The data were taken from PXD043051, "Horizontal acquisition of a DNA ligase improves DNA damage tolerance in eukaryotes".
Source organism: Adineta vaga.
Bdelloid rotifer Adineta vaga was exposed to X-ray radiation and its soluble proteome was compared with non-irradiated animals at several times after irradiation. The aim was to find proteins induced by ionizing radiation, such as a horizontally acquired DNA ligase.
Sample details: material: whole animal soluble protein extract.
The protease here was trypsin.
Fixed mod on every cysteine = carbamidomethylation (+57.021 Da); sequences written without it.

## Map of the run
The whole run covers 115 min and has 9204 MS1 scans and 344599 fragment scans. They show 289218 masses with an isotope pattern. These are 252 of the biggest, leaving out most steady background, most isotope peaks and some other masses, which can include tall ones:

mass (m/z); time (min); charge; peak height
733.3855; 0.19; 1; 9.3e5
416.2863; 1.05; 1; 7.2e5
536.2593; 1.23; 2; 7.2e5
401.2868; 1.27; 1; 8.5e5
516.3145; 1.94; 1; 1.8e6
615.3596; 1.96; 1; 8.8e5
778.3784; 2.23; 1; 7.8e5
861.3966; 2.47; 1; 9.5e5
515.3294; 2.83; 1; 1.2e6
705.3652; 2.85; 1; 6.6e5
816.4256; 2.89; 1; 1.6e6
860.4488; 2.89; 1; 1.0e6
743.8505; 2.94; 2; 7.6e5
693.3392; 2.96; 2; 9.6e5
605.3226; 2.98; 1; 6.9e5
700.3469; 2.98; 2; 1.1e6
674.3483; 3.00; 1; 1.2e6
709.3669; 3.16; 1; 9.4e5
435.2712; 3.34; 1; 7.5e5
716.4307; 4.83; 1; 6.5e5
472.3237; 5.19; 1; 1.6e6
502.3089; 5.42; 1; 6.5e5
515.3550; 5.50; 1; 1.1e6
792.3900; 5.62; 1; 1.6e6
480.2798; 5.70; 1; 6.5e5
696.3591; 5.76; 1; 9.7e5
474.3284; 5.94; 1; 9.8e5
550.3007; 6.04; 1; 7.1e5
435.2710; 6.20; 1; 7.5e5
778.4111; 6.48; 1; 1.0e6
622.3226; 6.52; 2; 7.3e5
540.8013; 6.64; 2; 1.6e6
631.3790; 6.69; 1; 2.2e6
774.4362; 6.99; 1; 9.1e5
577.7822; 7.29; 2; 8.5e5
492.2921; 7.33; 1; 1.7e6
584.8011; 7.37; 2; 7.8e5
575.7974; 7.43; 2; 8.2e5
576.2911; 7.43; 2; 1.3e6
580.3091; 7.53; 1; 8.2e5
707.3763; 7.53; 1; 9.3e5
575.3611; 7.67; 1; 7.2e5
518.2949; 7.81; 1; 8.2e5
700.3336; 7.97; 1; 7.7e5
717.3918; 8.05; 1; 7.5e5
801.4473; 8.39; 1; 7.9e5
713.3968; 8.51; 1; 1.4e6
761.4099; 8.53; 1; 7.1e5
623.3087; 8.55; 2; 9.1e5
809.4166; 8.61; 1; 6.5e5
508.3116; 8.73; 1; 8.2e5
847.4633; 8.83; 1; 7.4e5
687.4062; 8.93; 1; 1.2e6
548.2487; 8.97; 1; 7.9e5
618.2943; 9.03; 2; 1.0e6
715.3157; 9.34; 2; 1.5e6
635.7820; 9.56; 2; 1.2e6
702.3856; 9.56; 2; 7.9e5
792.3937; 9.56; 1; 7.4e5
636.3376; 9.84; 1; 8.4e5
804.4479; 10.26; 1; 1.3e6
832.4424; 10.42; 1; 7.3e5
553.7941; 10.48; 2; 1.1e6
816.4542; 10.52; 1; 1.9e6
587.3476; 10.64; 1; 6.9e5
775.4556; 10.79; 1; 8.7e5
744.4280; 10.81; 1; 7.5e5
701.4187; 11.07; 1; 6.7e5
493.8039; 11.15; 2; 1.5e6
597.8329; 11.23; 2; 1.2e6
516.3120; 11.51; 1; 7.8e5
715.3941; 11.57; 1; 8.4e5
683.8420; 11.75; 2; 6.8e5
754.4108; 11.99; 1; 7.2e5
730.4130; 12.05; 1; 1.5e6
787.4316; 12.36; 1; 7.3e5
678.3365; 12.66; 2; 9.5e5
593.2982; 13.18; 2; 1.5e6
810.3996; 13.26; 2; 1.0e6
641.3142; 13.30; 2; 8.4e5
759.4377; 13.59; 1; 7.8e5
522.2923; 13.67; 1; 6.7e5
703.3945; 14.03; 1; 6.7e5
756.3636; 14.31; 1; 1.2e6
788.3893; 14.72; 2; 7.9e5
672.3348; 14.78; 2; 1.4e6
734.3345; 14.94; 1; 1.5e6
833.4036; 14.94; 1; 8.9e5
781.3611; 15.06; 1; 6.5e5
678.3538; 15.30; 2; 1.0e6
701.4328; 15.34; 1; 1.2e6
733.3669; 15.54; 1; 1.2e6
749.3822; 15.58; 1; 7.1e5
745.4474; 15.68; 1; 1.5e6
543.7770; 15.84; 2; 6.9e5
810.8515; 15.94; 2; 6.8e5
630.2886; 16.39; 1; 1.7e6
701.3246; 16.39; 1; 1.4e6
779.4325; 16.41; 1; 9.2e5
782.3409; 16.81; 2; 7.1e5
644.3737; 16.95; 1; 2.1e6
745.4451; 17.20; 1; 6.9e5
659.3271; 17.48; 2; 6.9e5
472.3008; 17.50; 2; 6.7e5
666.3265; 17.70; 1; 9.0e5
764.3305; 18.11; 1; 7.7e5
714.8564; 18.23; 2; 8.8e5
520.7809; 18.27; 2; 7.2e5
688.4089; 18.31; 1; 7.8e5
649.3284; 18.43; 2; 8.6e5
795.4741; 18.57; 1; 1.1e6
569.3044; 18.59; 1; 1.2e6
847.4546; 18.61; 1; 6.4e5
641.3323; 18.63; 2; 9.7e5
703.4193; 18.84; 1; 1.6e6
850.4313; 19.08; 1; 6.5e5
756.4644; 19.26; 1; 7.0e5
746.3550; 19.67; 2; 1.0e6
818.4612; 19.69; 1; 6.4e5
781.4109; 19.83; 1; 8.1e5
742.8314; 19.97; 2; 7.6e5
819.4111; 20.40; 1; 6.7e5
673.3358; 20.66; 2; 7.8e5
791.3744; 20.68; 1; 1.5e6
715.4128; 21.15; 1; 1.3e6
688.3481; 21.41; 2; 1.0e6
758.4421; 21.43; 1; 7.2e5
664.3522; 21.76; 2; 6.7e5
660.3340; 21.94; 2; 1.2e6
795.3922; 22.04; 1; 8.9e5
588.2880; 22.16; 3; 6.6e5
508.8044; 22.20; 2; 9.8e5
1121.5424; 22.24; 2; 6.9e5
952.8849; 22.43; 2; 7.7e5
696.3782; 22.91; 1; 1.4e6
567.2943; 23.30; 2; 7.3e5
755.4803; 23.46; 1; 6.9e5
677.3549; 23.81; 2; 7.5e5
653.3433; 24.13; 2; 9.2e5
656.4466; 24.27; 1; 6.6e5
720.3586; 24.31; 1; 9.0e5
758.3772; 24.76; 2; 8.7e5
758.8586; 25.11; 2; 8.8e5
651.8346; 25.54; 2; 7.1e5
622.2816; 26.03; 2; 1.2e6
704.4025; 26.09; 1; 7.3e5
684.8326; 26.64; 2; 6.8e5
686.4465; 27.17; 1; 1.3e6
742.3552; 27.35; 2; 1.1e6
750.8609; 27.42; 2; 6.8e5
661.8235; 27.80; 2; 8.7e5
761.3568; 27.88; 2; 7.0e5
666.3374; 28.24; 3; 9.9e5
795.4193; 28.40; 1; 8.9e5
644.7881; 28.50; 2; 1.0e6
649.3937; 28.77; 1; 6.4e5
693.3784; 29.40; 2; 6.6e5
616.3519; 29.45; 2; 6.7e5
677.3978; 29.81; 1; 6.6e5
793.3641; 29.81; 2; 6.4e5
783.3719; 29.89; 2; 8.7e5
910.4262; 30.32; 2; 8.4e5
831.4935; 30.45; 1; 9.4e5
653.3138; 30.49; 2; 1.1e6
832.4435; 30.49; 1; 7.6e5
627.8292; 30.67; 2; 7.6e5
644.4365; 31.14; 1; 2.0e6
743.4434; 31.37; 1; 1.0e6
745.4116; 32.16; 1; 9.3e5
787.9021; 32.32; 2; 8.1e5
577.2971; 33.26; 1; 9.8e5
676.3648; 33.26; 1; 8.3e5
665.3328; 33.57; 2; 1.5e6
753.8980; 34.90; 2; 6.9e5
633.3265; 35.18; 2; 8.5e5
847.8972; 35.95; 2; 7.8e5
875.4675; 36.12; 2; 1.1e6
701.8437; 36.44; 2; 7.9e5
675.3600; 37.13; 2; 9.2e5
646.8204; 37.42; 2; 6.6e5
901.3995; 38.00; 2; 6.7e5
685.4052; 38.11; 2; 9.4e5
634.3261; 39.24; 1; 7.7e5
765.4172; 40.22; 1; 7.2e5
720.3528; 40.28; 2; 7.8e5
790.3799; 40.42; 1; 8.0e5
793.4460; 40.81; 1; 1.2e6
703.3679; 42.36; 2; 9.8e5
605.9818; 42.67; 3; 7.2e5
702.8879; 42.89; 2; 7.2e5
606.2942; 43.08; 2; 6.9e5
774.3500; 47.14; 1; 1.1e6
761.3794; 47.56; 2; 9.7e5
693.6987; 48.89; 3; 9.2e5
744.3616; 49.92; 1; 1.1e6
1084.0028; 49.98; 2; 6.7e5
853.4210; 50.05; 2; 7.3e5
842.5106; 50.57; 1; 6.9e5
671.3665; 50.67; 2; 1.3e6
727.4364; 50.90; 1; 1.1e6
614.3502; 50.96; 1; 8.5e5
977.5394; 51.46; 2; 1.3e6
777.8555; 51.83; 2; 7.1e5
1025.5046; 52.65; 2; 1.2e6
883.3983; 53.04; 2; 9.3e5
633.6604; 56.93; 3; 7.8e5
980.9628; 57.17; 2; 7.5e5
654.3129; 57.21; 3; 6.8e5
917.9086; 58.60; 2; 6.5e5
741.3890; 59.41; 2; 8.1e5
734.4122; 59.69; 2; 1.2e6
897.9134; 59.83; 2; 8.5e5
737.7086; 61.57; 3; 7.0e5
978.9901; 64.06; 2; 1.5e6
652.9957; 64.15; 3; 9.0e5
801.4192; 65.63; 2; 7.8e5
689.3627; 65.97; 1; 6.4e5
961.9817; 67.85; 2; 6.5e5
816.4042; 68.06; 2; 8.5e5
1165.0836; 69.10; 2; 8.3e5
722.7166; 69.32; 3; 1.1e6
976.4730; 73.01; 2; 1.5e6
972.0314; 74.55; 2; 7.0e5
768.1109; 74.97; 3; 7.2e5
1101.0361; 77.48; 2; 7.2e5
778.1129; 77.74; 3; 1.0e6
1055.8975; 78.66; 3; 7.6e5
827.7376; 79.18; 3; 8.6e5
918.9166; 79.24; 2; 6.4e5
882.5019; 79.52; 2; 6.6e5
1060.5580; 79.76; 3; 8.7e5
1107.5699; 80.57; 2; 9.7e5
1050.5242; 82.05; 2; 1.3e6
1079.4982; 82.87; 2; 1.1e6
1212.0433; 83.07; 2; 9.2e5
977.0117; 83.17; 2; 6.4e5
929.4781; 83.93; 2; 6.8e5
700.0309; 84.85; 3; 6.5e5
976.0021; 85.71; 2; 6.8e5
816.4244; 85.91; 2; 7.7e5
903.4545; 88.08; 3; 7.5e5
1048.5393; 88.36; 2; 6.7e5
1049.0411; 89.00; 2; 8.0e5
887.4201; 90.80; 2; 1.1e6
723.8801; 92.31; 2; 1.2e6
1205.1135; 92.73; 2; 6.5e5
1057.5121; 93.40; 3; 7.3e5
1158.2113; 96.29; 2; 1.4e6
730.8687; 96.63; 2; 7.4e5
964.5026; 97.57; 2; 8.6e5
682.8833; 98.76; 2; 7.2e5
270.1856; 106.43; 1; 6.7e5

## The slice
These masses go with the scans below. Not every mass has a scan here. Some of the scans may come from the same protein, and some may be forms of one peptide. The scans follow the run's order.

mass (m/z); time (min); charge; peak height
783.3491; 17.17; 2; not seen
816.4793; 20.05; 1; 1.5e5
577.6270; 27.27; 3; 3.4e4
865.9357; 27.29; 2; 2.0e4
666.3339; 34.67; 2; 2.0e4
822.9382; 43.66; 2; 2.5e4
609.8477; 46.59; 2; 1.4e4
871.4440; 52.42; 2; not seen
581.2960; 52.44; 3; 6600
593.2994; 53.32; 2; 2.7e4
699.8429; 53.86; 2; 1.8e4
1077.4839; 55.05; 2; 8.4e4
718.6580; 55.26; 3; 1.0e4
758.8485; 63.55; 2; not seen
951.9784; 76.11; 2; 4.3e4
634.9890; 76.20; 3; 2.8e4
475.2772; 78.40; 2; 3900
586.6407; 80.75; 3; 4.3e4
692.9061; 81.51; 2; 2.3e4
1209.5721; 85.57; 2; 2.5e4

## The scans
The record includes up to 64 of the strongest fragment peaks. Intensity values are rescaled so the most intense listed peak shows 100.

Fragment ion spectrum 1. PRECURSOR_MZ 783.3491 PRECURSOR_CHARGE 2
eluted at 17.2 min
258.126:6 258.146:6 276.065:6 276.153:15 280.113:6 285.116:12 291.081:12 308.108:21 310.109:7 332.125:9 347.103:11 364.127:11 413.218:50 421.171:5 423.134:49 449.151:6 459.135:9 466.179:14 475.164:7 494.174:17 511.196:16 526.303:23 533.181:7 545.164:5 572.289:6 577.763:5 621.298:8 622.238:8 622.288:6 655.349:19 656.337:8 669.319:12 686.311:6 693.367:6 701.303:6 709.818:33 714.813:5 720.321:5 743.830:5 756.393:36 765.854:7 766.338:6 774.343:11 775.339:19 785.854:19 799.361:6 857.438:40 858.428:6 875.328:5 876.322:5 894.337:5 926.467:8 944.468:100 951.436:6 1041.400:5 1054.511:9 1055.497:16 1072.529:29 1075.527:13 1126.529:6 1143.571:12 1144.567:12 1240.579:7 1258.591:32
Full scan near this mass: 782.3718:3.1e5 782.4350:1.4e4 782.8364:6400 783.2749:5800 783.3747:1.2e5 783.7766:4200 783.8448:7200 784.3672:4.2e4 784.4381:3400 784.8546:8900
Assignments: y2 +EK 276.153; y3 +H 413.218; y4 +I 526.303; y5 +E 655.349; y6 +T 756.393; y7 +T 857.438; y8 +S 944.468; y9 +Q 1072.529; y10 +A 1143.571; y10++ 572.289; y11 +D 1258.591; y12++ +C 709.818; b2 +FC 308.108; b3 +D 423.134; b4 +A 494.174; b5 +Q 622.238; y2-H2O 258.146; y8-H2O 926.467; y9-H2O 1054.511; y9-NH3 1055.497; y10-NH3 1126.529; y11-H2O 1240.579; y11-NH3++ 621.298; b8-NH3 894.337; b12-H2O++ 701.303; a2 280.113; a4 466.179; parent-H2O++ 774.343; internal-CD 276.065; internal-CDA 347.103; internal-CDAQ 475.164; y10 isotope 1144.567
Peptide: FCDAQSTTEIHEK
Match probability: 99%
Source protein: C-terminal-binding protein 2 (JYZ213_LOCUS7159, A0A813VGB0, Adineta steineri)

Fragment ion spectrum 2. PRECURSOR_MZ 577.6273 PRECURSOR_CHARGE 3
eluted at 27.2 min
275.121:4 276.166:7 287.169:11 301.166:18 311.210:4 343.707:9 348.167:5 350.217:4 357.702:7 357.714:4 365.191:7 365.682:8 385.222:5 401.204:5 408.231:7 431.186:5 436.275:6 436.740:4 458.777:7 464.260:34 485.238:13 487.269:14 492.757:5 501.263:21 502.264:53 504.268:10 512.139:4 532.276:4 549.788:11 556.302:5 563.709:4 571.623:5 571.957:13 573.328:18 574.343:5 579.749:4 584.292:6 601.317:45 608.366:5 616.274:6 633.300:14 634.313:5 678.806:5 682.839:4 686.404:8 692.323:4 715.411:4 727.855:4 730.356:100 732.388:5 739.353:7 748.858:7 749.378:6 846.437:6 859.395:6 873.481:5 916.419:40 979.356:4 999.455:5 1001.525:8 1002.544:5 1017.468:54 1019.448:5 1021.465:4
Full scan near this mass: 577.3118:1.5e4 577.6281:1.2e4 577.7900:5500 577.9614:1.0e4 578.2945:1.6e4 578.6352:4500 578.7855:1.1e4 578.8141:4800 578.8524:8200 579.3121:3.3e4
Assignments: y2 +TR 276.166; y4 +PE 502.264; y5 +M 633.300; y6 +P 730.356; y6++ 365.682; y7 +E 859.395; y8 +G 916.419; y9 +T 1017.468; y11++ +HL 634.313; b3 +HVI 350.217; b4 +N 464.260; b5 +H 601.317; b5++ 301.166; b6++ +L 357.702; b7++ +T 408.231; b8++ +G 436.740; b9 +E 1001.525; b9++ 501.263; b10++ +P 549.788; y4-NH3 485.238; y5-NH3 616.274; y9-H2O 999.455; y13-NH3++ 739.353; b5-NH3 584.292; b9-NH3++ 492.757; a5 573.328; parent-H2O+++ 571.623; parent-NH3+++ 571.957; internal-INH 365.191; internal-LTGE 401.204
Peptide: HVINHLTGEPMPETR
Match probability: 99%
Source protein: DJ-1/PfpI domain-containing protein (EDS130_LOCUS25949, A0A814XJV5, Adineta ricciae)

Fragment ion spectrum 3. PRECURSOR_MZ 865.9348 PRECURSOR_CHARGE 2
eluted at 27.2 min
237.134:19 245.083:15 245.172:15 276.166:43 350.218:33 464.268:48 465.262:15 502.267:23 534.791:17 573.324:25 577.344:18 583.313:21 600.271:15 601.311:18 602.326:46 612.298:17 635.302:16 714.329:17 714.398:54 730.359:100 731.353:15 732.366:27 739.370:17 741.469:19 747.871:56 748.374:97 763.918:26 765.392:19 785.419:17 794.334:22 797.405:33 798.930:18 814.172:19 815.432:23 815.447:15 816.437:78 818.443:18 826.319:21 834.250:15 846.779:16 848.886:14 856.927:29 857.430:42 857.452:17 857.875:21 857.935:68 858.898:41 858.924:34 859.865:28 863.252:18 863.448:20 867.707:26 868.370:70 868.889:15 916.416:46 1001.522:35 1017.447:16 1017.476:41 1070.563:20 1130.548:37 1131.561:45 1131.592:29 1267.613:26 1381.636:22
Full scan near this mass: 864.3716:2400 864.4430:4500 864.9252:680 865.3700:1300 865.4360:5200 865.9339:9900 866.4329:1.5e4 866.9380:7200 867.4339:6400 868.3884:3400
The same neutral mass as scan 2, in a different charge state and at about the same time. The peaks in common include scan 2's b4, b5, b9, y2, y4, y6, y8 and y9.
Assignments: y2 +TR 276.166; y4 +PE 502.267; y6 +PM 730.359; y8 +GE 916.416; y9 +T 1017.476; y10 +L 1130.548; y11 +H 1267.613; y12 +N 1381.636; y13++ +I 747.871; y14++ +V 797.405; b2 +HV 237.134; b3 +I 350.218; b4 +N 464.268; b5 +H 601.311; b6 +L 714.398; b7 +T 815.447; b9 +GE 1001.522; y13-NH3++ 739.370; b5-H2O 583.313; a5 573.324; parent-H2O++ 856.927; parent-NH3++ 857.430; y13++ isotope 748.374; parent-NH3++ isotope 857.935; y10 isotope 1131.561
Peptide: HVINHLTGEPMPETR
Match probability: 99%
Source protein: DJ-1/PfpI domain-containing protein (EDS130_LOCUS25949, A0A814XJV5, Adineta ricciae)

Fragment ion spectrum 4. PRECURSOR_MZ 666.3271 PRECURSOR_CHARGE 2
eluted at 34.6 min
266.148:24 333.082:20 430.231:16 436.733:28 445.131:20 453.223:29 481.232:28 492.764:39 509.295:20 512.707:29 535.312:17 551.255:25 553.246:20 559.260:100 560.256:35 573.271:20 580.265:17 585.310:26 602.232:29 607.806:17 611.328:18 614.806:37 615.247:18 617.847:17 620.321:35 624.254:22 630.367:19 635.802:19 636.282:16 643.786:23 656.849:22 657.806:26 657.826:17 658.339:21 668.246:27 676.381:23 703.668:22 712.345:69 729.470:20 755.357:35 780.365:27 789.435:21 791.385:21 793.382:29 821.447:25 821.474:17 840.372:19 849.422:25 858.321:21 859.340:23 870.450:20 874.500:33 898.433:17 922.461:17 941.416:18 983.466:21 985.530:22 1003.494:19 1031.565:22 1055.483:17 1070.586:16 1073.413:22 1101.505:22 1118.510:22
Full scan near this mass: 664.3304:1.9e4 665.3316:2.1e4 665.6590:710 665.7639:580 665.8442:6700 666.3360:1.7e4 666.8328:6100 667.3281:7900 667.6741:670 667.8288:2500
Assignments: no assignments
Peptide: unidentified

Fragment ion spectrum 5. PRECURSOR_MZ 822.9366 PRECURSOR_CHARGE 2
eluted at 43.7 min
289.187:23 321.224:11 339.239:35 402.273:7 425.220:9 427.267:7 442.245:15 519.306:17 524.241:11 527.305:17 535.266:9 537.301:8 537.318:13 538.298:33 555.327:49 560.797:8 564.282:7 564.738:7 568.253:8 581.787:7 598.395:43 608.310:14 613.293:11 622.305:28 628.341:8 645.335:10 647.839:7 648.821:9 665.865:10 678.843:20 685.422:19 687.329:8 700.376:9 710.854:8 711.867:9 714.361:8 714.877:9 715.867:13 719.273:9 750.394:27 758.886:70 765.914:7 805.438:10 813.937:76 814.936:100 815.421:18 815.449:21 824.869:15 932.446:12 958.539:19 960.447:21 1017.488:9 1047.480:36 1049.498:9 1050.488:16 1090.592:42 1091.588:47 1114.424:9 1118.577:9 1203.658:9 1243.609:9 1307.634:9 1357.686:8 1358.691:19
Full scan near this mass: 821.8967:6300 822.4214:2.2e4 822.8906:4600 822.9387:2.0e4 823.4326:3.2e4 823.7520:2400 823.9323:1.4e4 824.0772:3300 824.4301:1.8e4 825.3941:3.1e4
Assignments: y3 +AAK 289.187; y4 +I 402.273; y6 +PV 598.395; y7 +S 685.422; y9 +CI 958.539; y10 +C 1118.577; y14++ 758.886; b3 +KPI 339.239; b5 +GM 527.305; b6 +C 687.329; b8 +CI 960.447; b9 +S 1047.480; b9++ 524.241; b11 +PV 1243.609; b11++ 622.305; b12++ +I 678.843; b13++ +A 714.361; b3-H2O 321.224; b11-H2O++ 613.293; a8 932.446; parent-H2O++ 813.937
Peptide: KPIGMCCISPVIAAK
Match probability: 99%
Source protein: DJ-1/PfpI domain-containing protein (EDS130_LOCUS25949, A0A814XJV5, Adineta ricciae)

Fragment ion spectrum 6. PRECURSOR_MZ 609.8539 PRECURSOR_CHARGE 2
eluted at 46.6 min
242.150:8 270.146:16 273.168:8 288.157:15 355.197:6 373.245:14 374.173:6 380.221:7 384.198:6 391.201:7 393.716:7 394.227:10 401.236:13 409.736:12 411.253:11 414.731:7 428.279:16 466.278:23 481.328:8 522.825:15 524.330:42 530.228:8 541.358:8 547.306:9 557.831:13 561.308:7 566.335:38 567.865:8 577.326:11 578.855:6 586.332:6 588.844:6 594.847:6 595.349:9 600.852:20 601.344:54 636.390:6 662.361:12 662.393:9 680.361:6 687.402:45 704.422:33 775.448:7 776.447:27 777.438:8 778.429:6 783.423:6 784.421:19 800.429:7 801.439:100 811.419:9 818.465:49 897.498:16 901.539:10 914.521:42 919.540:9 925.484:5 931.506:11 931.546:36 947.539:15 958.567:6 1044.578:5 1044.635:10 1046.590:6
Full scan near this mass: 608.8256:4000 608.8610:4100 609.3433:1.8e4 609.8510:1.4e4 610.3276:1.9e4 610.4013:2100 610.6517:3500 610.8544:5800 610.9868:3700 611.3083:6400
Assignments: y3 +RPR 428.279; y4 +L 541.358; y5 +Y 704.422; y6 +N 818.465; y6++ 409.736; y7 +L 931.546; y7++ 466.278; y8 +L 1044.635; y8++ 522.825; y9++ +S 566.335; b3 +SSL 288.157; b4 +L 401.236; b8 947.539; b9 +P 1044.578; y3-NH3 411.253; y4-NH3 524.330; y5-NH3 687.402; y6-NH3 801.439; y7-NH3 914.521; y9-NH3++ 557.831; b3-H2O 270.146; a4 373.245; a8 919.540; parent-H2O++ 600.852; parent-NH3++ 601.344; internal-LNY 391.201
Peptide: SSLLNYLRPR
Match probability: 99%
Source protein: ADP-ribosylation factor-like protein 6 (XAT740_LOCUS58196, A0A816G156, Adineta ricciae)

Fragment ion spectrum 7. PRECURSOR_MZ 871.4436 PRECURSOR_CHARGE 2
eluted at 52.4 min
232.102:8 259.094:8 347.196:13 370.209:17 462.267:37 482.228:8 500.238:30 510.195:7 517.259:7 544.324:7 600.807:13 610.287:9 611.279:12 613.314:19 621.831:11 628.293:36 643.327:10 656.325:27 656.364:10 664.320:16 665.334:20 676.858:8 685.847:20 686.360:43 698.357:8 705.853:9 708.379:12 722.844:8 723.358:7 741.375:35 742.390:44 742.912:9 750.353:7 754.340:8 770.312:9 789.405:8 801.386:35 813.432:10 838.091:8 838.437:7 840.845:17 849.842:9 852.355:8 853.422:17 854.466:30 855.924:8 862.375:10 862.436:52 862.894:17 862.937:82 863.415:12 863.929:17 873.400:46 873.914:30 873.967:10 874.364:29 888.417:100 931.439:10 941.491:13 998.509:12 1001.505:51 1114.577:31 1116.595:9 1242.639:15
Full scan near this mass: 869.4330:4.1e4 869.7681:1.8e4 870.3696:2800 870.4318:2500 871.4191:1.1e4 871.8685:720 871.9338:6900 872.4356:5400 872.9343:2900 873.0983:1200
Assignments: y4 462.267; y6 +SD 664.320; y7 +H 801.386; y8 +S 888.417; y9 +L 1001.505; y10 +L 1114.577; y11 +Q 1242.639; y11++ 621.831; y12++ +Q 685.847; y13++ +L 742.390; b2 +EE 259.094; b4 +LQ 500.238; b5 +Q 628.293; b6 +L 741.375; b7 +L 854.466; b8 +S 941.491; y11-NH3++ 613.314; y12-H2O++ 676.858; b4-H2O 482.228; b5-H2O 610.287; b5-NH3 611.279; b6-H2O 723.358; parent-H2O++ 862.436; parent-NH3++ 862.937; internal-LQQ 370.209
Peptide: EELQQLLSHSDISSR
Match probability: 99%
Source protein: ADP-ribosylation factor-like protein 6 (XAT740_LOCUS58196, A0A816G156, Adineta ricciae)

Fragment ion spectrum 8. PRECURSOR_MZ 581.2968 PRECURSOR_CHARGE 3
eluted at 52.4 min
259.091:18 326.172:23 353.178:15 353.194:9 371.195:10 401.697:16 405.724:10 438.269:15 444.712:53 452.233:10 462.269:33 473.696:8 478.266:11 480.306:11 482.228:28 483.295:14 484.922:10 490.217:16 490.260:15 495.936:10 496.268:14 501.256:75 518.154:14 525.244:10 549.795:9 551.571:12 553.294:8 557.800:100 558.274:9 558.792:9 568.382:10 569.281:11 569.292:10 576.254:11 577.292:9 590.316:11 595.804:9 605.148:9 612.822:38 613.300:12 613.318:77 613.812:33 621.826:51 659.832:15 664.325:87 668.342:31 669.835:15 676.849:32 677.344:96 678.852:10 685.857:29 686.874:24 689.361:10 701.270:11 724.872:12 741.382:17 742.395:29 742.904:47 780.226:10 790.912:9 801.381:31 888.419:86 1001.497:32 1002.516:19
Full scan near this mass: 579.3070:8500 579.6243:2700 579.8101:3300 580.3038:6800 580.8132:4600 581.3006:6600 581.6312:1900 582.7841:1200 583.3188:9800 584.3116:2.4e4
Same neutral mass as scan 7, at another charge and at about the same time. Recurring here: scan 7's y4, y6, y7, y8, y9, y11++, y12++ and y13++.
Assignments: y4 462.269; y5 +D 577.292; y6 +S 664.325; y7 +H 801.381; y8 +S 888.419; y8++ 444.712; y9 +L 1001.497; y9++ 501.256; y10++ +L 557.800; y11++ +Q 621.826; y12++ +Q 685.857; y13++ +L 742.395; b2 +EE 259.091; b6 741.382; y11-H2O++ 612.822; y11-NH3++ 613.318; y12-H2O++ 676.849; y12-NH3++ 677.344; b4-H2O 482.228; internal-ELQ 371.195; internal-LQQL 483.295; y13++ isotope 742.904
Peptide: EELQQLLSHSDISSR
Match probability: 99%
Source protein: ADP-ribosylation factor-like protein 6 (XAT740_LOCUS58196, A0A816G156, Adineta ricciae)

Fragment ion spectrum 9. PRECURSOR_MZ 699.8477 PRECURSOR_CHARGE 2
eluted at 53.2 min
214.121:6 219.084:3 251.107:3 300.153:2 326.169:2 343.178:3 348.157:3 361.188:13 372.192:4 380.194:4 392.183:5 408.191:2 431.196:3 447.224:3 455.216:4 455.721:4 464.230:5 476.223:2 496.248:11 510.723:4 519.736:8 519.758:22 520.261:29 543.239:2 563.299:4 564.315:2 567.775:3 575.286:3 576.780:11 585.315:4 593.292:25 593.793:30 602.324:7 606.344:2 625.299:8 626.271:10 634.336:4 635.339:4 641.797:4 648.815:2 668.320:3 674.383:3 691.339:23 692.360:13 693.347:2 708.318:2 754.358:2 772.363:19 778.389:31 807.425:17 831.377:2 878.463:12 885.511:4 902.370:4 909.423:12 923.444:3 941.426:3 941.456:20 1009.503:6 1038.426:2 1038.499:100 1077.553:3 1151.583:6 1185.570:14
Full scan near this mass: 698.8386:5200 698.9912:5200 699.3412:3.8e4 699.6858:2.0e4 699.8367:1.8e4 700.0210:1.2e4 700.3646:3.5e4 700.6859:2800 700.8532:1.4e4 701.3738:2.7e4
Assignments: y4 464.230; y5 +V 563.299; y6 +A 634.336; y8 +SG 778.389; y9 +Y 941.456; y10 +P 1038.499; y10++ 519.758; y11 +F 1185.570; y11++ 593.292; b2 +NV 214.121; b3 +F 361.188; y9-H2O 923.444; b3-H2O 343.178; parent-NH3++ 691.339; internal-PYS 348.157; internal-FPY 408.191; internal-PYSGAV 575.286; y11++ isotope 593.793
Peptide: NVFPYSGAVMSAR
Match probability: 99%
Source protein: DJ-1/PfpI domain-containing protein (EDS130_LOCUS25949, A0A814XJV5, Adineta ricciae)

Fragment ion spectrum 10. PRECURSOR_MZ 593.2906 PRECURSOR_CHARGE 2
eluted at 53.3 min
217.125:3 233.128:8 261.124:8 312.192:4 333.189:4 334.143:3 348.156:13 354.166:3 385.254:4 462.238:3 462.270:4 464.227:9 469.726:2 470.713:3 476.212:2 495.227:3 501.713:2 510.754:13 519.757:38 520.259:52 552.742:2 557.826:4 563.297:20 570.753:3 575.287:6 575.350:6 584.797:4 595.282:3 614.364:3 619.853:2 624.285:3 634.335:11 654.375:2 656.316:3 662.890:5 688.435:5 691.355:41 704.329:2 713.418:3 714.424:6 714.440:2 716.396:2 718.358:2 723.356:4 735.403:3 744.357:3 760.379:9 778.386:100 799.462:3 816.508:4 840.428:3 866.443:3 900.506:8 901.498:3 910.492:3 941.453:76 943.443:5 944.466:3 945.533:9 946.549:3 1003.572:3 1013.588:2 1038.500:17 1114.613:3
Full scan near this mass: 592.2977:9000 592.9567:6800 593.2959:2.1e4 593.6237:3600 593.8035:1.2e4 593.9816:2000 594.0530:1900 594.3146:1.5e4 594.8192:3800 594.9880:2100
Relative to scan 9, this peptide measures about 213.11 Da lighter. Shared peaks include that scan's y4, y5, y6, y8, y9, y10 and y10++.
Assignments: y3 +SAR 333.189; y4 +M 464.227; y5 +V 563.297; y6 +A 634.335; y7 +G 691.355; y8 +S 778.386; y9 +Y 941.453; y10 +P 1038.500; y10++ 519.757; b4 495.227; y8-H2O 760.379; y10-H2O++ 510.754; internal-PY-CO 233.128; internal-PY 261.124; internal-PYS 348.156; internal-PYSGA 476.212; internal-PYSGAV 575.287
Peptide: FPYSGAVMSAR
Match probability: 99%
Source protein: DJ-1/PfpI domain-containing protein (EDS130_LOCUS25949, A0A814XJV5, Adineta ricciae)

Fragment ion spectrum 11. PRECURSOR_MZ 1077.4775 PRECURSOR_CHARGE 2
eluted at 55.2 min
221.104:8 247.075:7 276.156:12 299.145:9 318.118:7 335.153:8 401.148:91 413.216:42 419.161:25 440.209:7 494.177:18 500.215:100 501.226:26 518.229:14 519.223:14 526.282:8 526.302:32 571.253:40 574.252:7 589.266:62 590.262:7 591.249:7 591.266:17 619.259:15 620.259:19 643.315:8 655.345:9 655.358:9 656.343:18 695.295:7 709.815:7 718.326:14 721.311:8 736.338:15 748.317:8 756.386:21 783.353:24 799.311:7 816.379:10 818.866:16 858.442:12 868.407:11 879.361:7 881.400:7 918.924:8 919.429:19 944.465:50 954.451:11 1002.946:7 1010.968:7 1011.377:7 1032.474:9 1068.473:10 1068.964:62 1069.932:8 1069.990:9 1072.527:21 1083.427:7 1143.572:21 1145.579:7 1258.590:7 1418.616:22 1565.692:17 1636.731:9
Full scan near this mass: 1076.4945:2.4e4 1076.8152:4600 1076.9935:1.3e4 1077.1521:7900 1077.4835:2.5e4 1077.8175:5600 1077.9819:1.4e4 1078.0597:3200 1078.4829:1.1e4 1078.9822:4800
Against scan 1, this peptide measures about 588.26 Da heavier. The peaks in common include that scan's y4, y5, y6, y8, y9, y10, y11 and y12++. Moved by the same mass: that scan's b3 to 1011.377 (b9 here).
Assignments: y2 +EK 276.156; y3 +H 413.216; y4 +I 526.302; y5 +E 655.345; y6 +T 756.386; y8 +ST 944.465; y9 +Q 1072.527; y10 +A 1143.572; y11 +D 1258.590; y12 +C 1418.616; y12++ 709.815; y13 +F 1565.692; y13++ 783.353; y14 +A 1636.731; y14++ 818.866; y15++ +V 868.407; y16++ +T 918.924; y17++ +A 954.451; b2 +DM 247.075; b3 +A 318.118; b4 +T 419.161; b5 +V 518.229; b6 +A 589.266; b7 +F 736.338; b9 +CD 1011.377; y18-H2O++ 1010.968; b4-H2O 401.148; b5-H2O 500.215; b6-H2O 571.253; b7-H2O 718.326; parent-H2O++ 1068.473; parent-NH3++ 1068.964
Peptide: DMATVAFCDAQSTTEIHEK
Match probability: 99%
Source protein: C-terminal-binding protein 2 (JYZ213_LOCUS7159, A0A813VGB0, Adineta steineri)

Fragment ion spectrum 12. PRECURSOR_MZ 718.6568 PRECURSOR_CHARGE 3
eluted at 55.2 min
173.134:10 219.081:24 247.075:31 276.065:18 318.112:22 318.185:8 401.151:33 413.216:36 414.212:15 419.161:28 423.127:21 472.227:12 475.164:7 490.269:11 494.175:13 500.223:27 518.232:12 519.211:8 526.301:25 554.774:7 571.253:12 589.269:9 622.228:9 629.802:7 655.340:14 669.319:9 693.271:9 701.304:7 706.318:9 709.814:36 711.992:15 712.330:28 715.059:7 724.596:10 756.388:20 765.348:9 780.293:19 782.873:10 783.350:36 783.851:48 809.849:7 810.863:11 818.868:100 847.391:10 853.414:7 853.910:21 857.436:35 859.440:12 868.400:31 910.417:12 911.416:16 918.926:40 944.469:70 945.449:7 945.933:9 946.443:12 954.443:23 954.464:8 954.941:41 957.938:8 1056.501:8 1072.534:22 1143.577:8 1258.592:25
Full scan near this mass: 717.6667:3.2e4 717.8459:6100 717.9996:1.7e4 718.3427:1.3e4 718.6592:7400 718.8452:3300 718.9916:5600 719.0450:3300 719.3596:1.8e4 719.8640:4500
Same neutral mass as scan 11, in a different charge state and at about the same time. Shared peaks include scan 11's y10, y11, y12++, y13++, y14++, y15++, y16++ and y17++.
Assignments: y3 +HEK 413.216; y4 +I 526.301; y5 +E 655.340; y6 +T 756.388; y7 +T 857.436; y8 +S 944.469; y9 +Q 1072.534; y10 +A 1143.577; y11 +D 1258.592; y11++ 629.802; y12++ +C 709.814; y13++ +F 783.350; y14++ +A 818.868; y15++ +V 868.400; y16++ +T 918.926; y17++ +A 954.443; b2 +DM 247.075; b3 +A 318.112; b4 +T 419.161; b5 +V 518.232; b6 +A 589.269; y12-NH3++ 701.304; y16-NH3++ 910.417; y17-H2O++ 945.449; y17-NH3++ 945.933; b4-H2O 401.151; b5-H2O 500.223; b6-H2O 571.253; a2 219.081; internal-CD 276.065; internal-CDAQ 475.164; internal-AFCD 494.175; y13++ isotope 783.851; y17-NH3++ isotope 946.443; y17++ isotope 954.941
Peptide: DMATVAFCDAQSTTEIHEK
Match probability: 99%
Source protein: C-terminal-binding protein 2 (JYZ213_LOCUS7159, A0A813VGB0, Adineta steineri)

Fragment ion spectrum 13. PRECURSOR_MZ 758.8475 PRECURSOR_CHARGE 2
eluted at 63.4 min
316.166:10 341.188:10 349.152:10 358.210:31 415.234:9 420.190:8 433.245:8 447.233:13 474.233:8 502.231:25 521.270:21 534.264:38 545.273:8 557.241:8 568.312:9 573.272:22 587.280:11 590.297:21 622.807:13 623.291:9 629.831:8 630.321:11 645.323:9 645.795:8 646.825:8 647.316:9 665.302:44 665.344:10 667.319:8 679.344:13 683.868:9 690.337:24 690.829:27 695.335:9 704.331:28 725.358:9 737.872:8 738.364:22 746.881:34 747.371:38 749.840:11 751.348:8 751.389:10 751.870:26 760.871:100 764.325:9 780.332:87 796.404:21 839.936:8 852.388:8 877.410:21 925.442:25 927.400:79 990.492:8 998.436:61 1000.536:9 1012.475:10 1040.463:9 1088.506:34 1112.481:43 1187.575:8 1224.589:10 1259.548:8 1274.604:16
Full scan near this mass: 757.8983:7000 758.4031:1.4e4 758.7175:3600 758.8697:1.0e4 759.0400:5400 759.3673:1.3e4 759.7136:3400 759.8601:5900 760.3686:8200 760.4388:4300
Assignments: y4 447.233; y5 +S 534.264; y6 +M 665.302; y7 +D 780.332; y8 +F 927.400; y9 +A 998.436; y10 +N 1112.481; y11 +F 1259.548; b6 590.297; b8 +FD 852.388; b5-NH3 502.231; b6-NH3 573.272; parent-H2O++ 749.840; internal-SFN 349.152; internal-SFNA 420.190
Peptide: GLSFNAFDMSGQSR
Match probability: 99%
Source protein: ADP-ribosylation factor-like protein 6 (XAT740_LOCUS58196, A0A816G156, Adineta ricciae)

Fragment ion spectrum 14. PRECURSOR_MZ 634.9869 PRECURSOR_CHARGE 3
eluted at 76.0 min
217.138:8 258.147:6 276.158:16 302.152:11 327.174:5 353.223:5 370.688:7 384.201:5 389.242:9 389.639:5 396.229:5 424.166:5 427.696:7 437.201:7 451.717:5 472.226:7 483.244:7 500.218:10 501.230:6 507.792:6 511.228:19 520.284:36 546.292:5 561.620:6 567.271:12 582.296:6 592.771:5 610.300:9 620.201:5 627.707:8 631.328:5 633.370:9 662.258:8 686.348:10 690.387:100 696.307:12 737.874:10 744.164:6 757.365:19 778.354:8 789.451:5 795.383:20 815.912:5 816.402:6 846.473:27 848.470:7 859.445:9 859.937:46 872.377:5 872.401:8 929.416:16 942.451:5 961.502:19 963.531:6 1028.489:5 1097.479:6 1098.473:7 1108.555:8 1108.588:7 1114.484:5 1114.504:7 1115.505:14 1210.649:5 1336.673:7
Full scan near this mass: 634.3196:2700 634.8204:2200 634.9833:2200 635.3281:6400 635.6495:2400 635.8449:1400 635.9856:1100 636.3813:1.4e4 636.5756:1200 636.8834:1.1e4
Assignments: y2 +EK 276.158; y3 +I 389.242; y4 +M 520.284; y5 +L 633.370; y6 +G 690.387; y7 +V 789.451; y8 +G 846.473; y9 +D 961.502; y10 +F 1108.555; y12 +EV 1336.673; y15++ +PFH 859.445; b5 567.271; b6 +E 696.307; b7 +V 795.383; b8 +F 942.451; b10 +DG 1114.504; y2-H2O 258.147; b7-NH3 778.354; b10-NH3 1097.479; internal-PFHEV 610.300; internal-PFHEVF 757.365; b10-NH3 isotope 1098.473
Peptide: NAPFHEVFDGVGLMIEK
Match probability: 99%
Source protein: a variant or close relative of DJ-1/PfpI domain-containing protein (EDS130_LOCUS25949, A0A814XJV5, Adineta ricciae)

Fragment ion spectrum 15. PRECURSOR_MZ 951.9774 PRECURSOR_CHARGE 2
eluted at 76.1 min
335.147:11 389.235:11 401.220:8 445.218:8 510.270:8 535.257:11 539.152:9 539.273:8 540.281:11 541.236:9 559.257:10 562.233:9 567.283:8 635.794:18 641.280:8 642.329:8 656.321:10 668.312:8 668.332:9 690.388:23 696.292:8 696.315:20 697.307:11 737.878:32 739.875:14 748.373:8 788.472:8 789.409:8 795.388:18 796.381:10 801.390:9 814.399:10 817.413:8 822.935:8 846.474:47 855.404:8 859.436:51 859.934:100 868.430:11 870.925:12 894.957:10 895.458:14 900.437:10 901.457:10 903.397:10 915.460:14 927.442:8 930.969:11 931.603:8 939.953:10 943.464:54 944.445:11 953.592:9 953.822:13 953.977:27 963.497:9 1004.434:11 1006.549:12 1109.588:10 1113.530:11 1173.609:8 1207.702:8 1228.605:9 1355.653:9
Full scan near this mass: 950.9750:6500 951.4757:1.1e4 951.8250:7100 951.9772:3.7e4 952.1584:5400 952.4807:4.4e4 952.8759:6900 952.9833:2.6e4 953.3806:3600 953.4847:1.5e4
Same neutral mass as scan 14, in a different charge state and at about the same time. Recurring here: that scan's b6, b7, y3, y6, y8 and y15++.
Assignments: y3 +IEK 389.235; y6 +GLM 690.388; y8 +GV 846.474; y15++ 859.436; y16++ +A 894.957; b6 696.315; b7 +V 795.388; b12++ 635.794; b15++ +LMI 814.399; a6 668.312; parent-NH3++ 943.464; internal-VGLM 401.220; y15++ isotope 859.934; y16++ isotope 895.458
Peptide: NAPFHEVFDGVGLMIEK
Match probability: 99%
Source protein: a variant or close relative of DJ-1/PfpI domain-containing protein (EDS130_LOCUS25949, A0A814XJV5, Adineta ricciae)

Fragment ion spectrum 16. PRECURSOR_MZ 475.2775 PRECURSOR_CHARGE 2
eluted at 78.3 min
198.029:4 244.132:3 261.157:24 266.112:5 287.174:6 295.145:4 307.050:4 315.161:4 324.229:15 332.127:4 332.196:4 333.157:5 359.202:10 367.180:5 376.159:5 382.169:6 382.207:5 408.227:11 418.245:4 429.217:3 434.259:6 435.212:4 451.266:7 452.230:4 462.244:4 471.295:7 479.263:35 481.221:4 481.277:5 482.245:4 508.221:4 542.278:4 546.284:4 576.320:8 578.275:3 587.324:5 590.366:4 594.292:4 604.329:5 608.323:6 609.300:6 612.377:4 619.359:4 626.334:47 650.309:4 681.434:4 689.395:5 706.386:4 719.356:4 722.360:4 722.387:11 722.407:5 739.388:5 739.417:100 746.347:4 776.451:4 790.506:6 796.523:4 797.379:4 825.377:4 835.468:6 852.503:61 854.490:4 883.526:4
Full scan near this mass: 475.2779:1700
Assignments: y2 +NK 261.157; y3 +A 332.196; y4 +F 479.263; y5 +F 626.334; y6 +L 739.417; y7 +I 852.503; b3 +PIL 324.229; b4 +F 471.295; b6 +FA 689.395; y2-NH3 244.132; y5-NH3 609.300; y6-NH3 722.387; y7-NH3 835.468; y7-NH3++ 418.245; internal-FF 295.145; internal-FAN 333.157; internal-LFF 408.227
Peptide: PILFFANK
Match probability: 99%
Source protein: ADP-ribosylation factor-like protein 6 (XAT740_LOCUS58196, A0A816G156, Adineta ricciae)

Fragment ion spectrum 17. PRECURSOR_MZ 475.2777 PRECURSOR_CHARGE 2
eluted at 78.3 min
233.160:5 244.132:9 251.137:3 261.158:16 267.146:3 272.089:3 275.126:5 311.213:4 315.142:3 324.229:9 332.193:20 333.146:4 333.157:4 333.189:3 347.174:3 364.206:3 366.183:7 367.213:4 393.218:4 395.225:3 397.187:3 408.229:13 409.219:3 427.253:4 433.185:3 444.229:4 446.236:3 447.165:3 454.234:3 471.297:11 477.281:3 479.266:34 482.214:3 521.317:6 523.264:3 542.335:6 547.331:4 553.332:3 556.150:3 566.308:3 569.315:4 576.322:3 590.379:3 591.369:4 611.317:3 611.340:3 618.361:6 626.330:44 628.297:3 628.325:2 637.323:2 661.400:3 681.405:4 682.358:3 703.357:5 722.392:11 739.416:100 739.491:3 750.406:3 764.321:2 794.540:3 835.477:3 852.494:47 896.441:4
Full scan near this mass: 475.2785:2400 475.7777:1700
The same precursor as scan 16 and at about the same time. The peaks in common include that scan's b3, b4, y2, y3, y4, y5, y6 and y7.
Assignments: y2 +NK 261.158; y3 +A 332.193; y4 +F 479.266; y5 +F 626.330; y6 +L 739.416; y7 +I 852.494; b3 +PIL 324.229; b4 +F 471.297; b5 +F 618.361; y2-NH3 244.132; y6-NH3 722.392; y7-NH3 835.477; internal-FAN 333.157; internal-FFA 366.183; internal-LFF 408.229; internal-ILFF 521.317
Peptide: PILFFANK
Match probability: 99%
Source protein: ADP-ribosylation factor-like protein 6 (XAT740_LOCUS58196, A0A816G156, Adineta ricciae)

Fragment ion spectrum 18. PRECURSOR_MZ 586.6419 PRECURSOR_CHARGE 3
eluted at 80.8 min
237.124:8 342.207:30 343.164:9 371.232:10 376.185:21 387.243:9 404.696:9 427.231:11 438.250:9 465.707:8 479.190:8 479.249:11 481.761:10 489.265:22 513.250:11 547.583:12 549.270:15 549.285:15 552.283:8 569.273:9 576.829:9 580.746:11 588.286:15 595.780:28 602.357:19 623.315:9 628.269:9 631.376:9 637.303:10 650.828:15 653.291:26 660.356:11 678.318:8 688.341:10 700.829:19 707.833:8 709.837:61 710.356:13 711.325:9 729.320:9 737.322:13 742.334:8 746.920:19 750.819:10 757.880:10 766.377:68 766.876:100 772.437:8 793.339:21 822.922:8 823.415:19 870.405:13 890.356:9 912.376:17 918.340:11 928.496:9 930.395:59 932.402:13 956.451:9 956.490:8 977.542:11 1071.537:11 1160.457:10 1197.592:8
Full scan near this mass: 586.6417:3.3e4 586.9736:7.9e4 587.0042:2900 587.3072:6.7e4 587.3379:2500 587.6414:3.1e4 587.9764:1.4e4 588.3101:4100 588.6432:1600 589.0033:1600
Assignments: no assignments
Peptide: no reliable match

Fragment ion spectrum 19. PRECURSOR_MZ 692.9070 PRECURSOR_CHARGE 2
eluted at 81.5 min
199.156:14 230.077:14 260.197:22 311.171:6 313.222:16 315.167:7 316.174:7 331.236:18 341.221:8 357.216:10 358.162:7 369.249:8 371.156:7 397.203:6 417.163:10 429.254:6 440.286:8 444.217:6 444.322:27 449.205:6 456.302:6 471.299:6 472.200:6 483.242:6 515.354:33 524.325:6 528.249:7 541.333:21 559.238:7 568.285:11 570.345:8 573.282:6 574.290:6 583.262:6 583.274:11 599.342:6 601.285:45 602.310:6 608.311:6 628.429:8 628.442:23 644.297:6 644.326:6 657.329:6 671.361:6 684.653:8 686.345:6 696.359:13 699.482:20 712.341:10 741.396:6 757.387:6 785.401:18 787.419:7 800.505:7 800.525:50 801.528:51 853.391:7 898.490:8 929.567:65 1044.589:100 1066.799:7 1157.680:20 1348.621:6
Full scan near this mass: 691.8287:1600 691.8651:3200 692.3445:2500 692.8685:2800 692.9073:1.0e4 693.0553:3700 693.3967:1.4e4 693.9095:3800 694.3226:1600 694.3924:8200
Assignments: no assignments
Peptide: none found

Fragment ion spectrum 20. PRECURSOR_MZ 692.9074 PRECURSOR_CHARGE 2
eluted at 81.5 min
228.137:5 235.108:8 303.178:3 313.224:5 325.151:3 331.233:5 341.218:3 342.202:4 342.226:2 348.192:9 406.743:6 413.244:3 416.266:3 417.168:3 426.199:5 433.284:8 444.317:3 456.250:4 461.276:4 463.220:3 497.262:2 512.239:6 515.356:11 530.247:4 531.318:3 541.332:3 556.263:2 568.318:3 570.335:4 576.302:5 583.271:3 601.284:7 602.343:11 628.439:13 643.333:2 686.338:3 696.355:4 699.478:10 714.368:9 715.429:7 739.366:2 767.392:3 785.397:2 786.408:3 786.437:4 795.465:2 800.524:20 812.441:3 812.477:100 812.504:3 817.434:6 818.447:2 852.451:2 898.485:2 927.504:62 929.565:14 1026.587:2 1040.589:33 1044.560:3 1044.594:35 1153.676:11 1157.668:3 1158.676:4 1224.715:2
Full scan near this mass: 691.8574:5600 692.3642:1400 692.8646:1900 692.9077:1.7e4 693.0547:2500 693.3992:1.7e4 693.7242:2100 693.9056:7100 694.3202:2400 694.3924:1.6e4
Assignments: no assignments
Peptide: no confident match

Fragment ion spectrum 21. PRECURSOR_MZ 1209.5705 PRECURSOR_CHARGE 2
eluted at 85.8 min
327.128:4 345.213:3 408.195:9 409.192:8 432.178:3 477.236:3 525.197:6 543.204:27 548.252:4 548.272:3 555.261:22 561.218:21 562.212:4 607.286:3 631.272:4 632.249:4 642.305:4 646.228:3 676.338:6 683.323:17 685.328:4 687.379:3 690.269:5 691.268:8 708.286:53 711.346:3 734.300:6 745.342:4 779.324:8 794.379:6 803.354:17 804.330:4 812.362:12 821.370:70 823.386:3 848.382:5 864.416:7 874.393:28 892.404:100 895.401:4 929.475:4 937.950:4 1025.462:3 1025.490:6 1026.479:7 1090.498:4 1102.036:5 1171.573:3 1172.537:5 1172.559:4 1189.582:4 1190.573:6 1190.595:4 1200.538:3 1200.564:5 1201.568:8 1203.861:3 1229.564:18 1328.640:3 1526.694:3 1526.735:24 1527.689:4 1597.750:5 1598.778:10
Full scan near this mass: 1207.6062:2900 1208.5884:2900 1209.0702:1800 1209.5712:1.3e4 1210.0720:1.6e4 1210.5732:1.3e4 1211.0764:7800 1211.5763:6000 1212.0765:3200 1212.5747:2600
Assignments: y3 +TCK 408.195; y4 +F 555.261; y5 +Q 683.323; y6 +E 812.362; y8 +NV 1025.462; y9 +F 1172.537; y10 +G 1229.564; y11 +V 1328.640; y13 +PT 1526.735; y14 +A 1597.750; b7 821.370; b8 +A 892.404; b10 +PT 1090.498; b11 +V 1189.582; b7-H2O 803.354; b7-NH3 804.330; b8-H2O 874.393; b11-H2O 1171.573; a8 864.416; parent-H2O++ 1200.564; b11 isotope 1190.595
Peptide: ETQSEFVAPTVGFNVEQFTCK
Match probability: 99%
Source protein: ADP-ribosylation factor-like protein 6 (XAT740_LOCUS58196, A0A816G156, Adineta ricciae)

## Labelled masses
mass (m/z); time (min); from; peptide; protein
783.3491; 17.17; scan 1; FCDAQSTTEIHEK; C-terminal-binding protein 2 (A0A813VGB0)
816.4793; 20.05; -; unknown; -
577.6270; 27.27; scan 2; HVINHLTGEPMPETR; DJ-1/PfpI domain-containing protein (A0A814XJV5)
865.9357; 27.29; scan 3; HVINHLTGEPMPETR; DJ-1/PfpI domain-containing protein (A0A814XJV5)
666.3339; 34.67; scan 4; unknown; -
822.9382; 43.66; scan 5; KPIGMCCISPVIAAK; DJ-1/PfpI domain-containing protein (A0A814XJV5)
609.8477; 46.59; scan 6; SSLLNYLRPR; ADP-ribosylation factor-like protein 6 (A0A816G156)
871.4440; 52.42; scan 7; EELQQLLSHSDISSR; ADP-ribosylation factor-like protein 6 (A0A816G156)
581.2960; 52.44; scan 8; EELQQLLSHSDISSR; ADP-ribosylation factor-like protein 6 (A0A816G156)
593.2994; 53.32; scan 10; FPYSGAVMSAR; DJ-1/PfpI domain-containing protein (A0A814XJV5)
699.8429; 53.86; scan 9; NVFPYSGAVMSAR; DJ-1/PfpI domain-containing protein (A0A814XJV5)
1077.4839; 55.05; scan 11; DMATVAFCDAQSTTEIHEK; C-terminal-binding protein 2 (A0A813VGB0)
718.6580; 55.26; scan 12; DMATVAFCDAQSTTEIHEK; C-terminal-binding protein 2 (A0A813VGB0)
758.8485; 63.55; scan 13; GLSFNAFDMSGQSR; ADP-ribosylation factor-like protein 6 (A0A816G156)
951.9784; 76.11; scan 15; NAPFHEVFDGVGLMIEK; a variant or close relative of DJ-1/PfpI domain-containing protein (A0A814XJV5)
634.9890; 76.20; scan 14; NAPFHEVFDGVGLMIEK; a variant or close relative of DJ-1/PfpI domain-containing protein (A0A814XJV5)
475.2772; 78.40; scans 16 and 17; PILFFANK; ADP-ribosylation factor-like protein 6 (A0A816G156)
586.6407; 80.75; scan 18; unknown; -
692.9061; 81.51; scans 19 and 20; unknown; -
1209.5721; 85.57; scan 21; ETQSEFVAPTVGFNVEQFTCK; ADP-ribosylation factor-like protein 6 (A0A816G156)

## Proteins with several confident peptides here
- Scans 1, 11 and 12: 2 peptides of C-terminal-binding protein 2 (JYZ213_LOCUS7159, A0A813VGB0, Adineta steineri). These scans cover residues 59-77 of its 488 residues.
- Scans 2, 3, 5, 9, 10, 14 and 15: 5 peptides of DJ-1/PfpI domain-containing protein (EDS130_LOCUS25949, A0A814XJV5, Adineta ricciae) or of its close relatives.
- Scans 6, 7, 8, 13, 16, 17 and 21: 5 peptides of ADP-ribosylation factor-like protein 6 (XAT740_LOCUS58196, A0A816G156, Adineta ricciae). These scans cover residues 31-75, 107-121 and 124-131 of its 190 residues.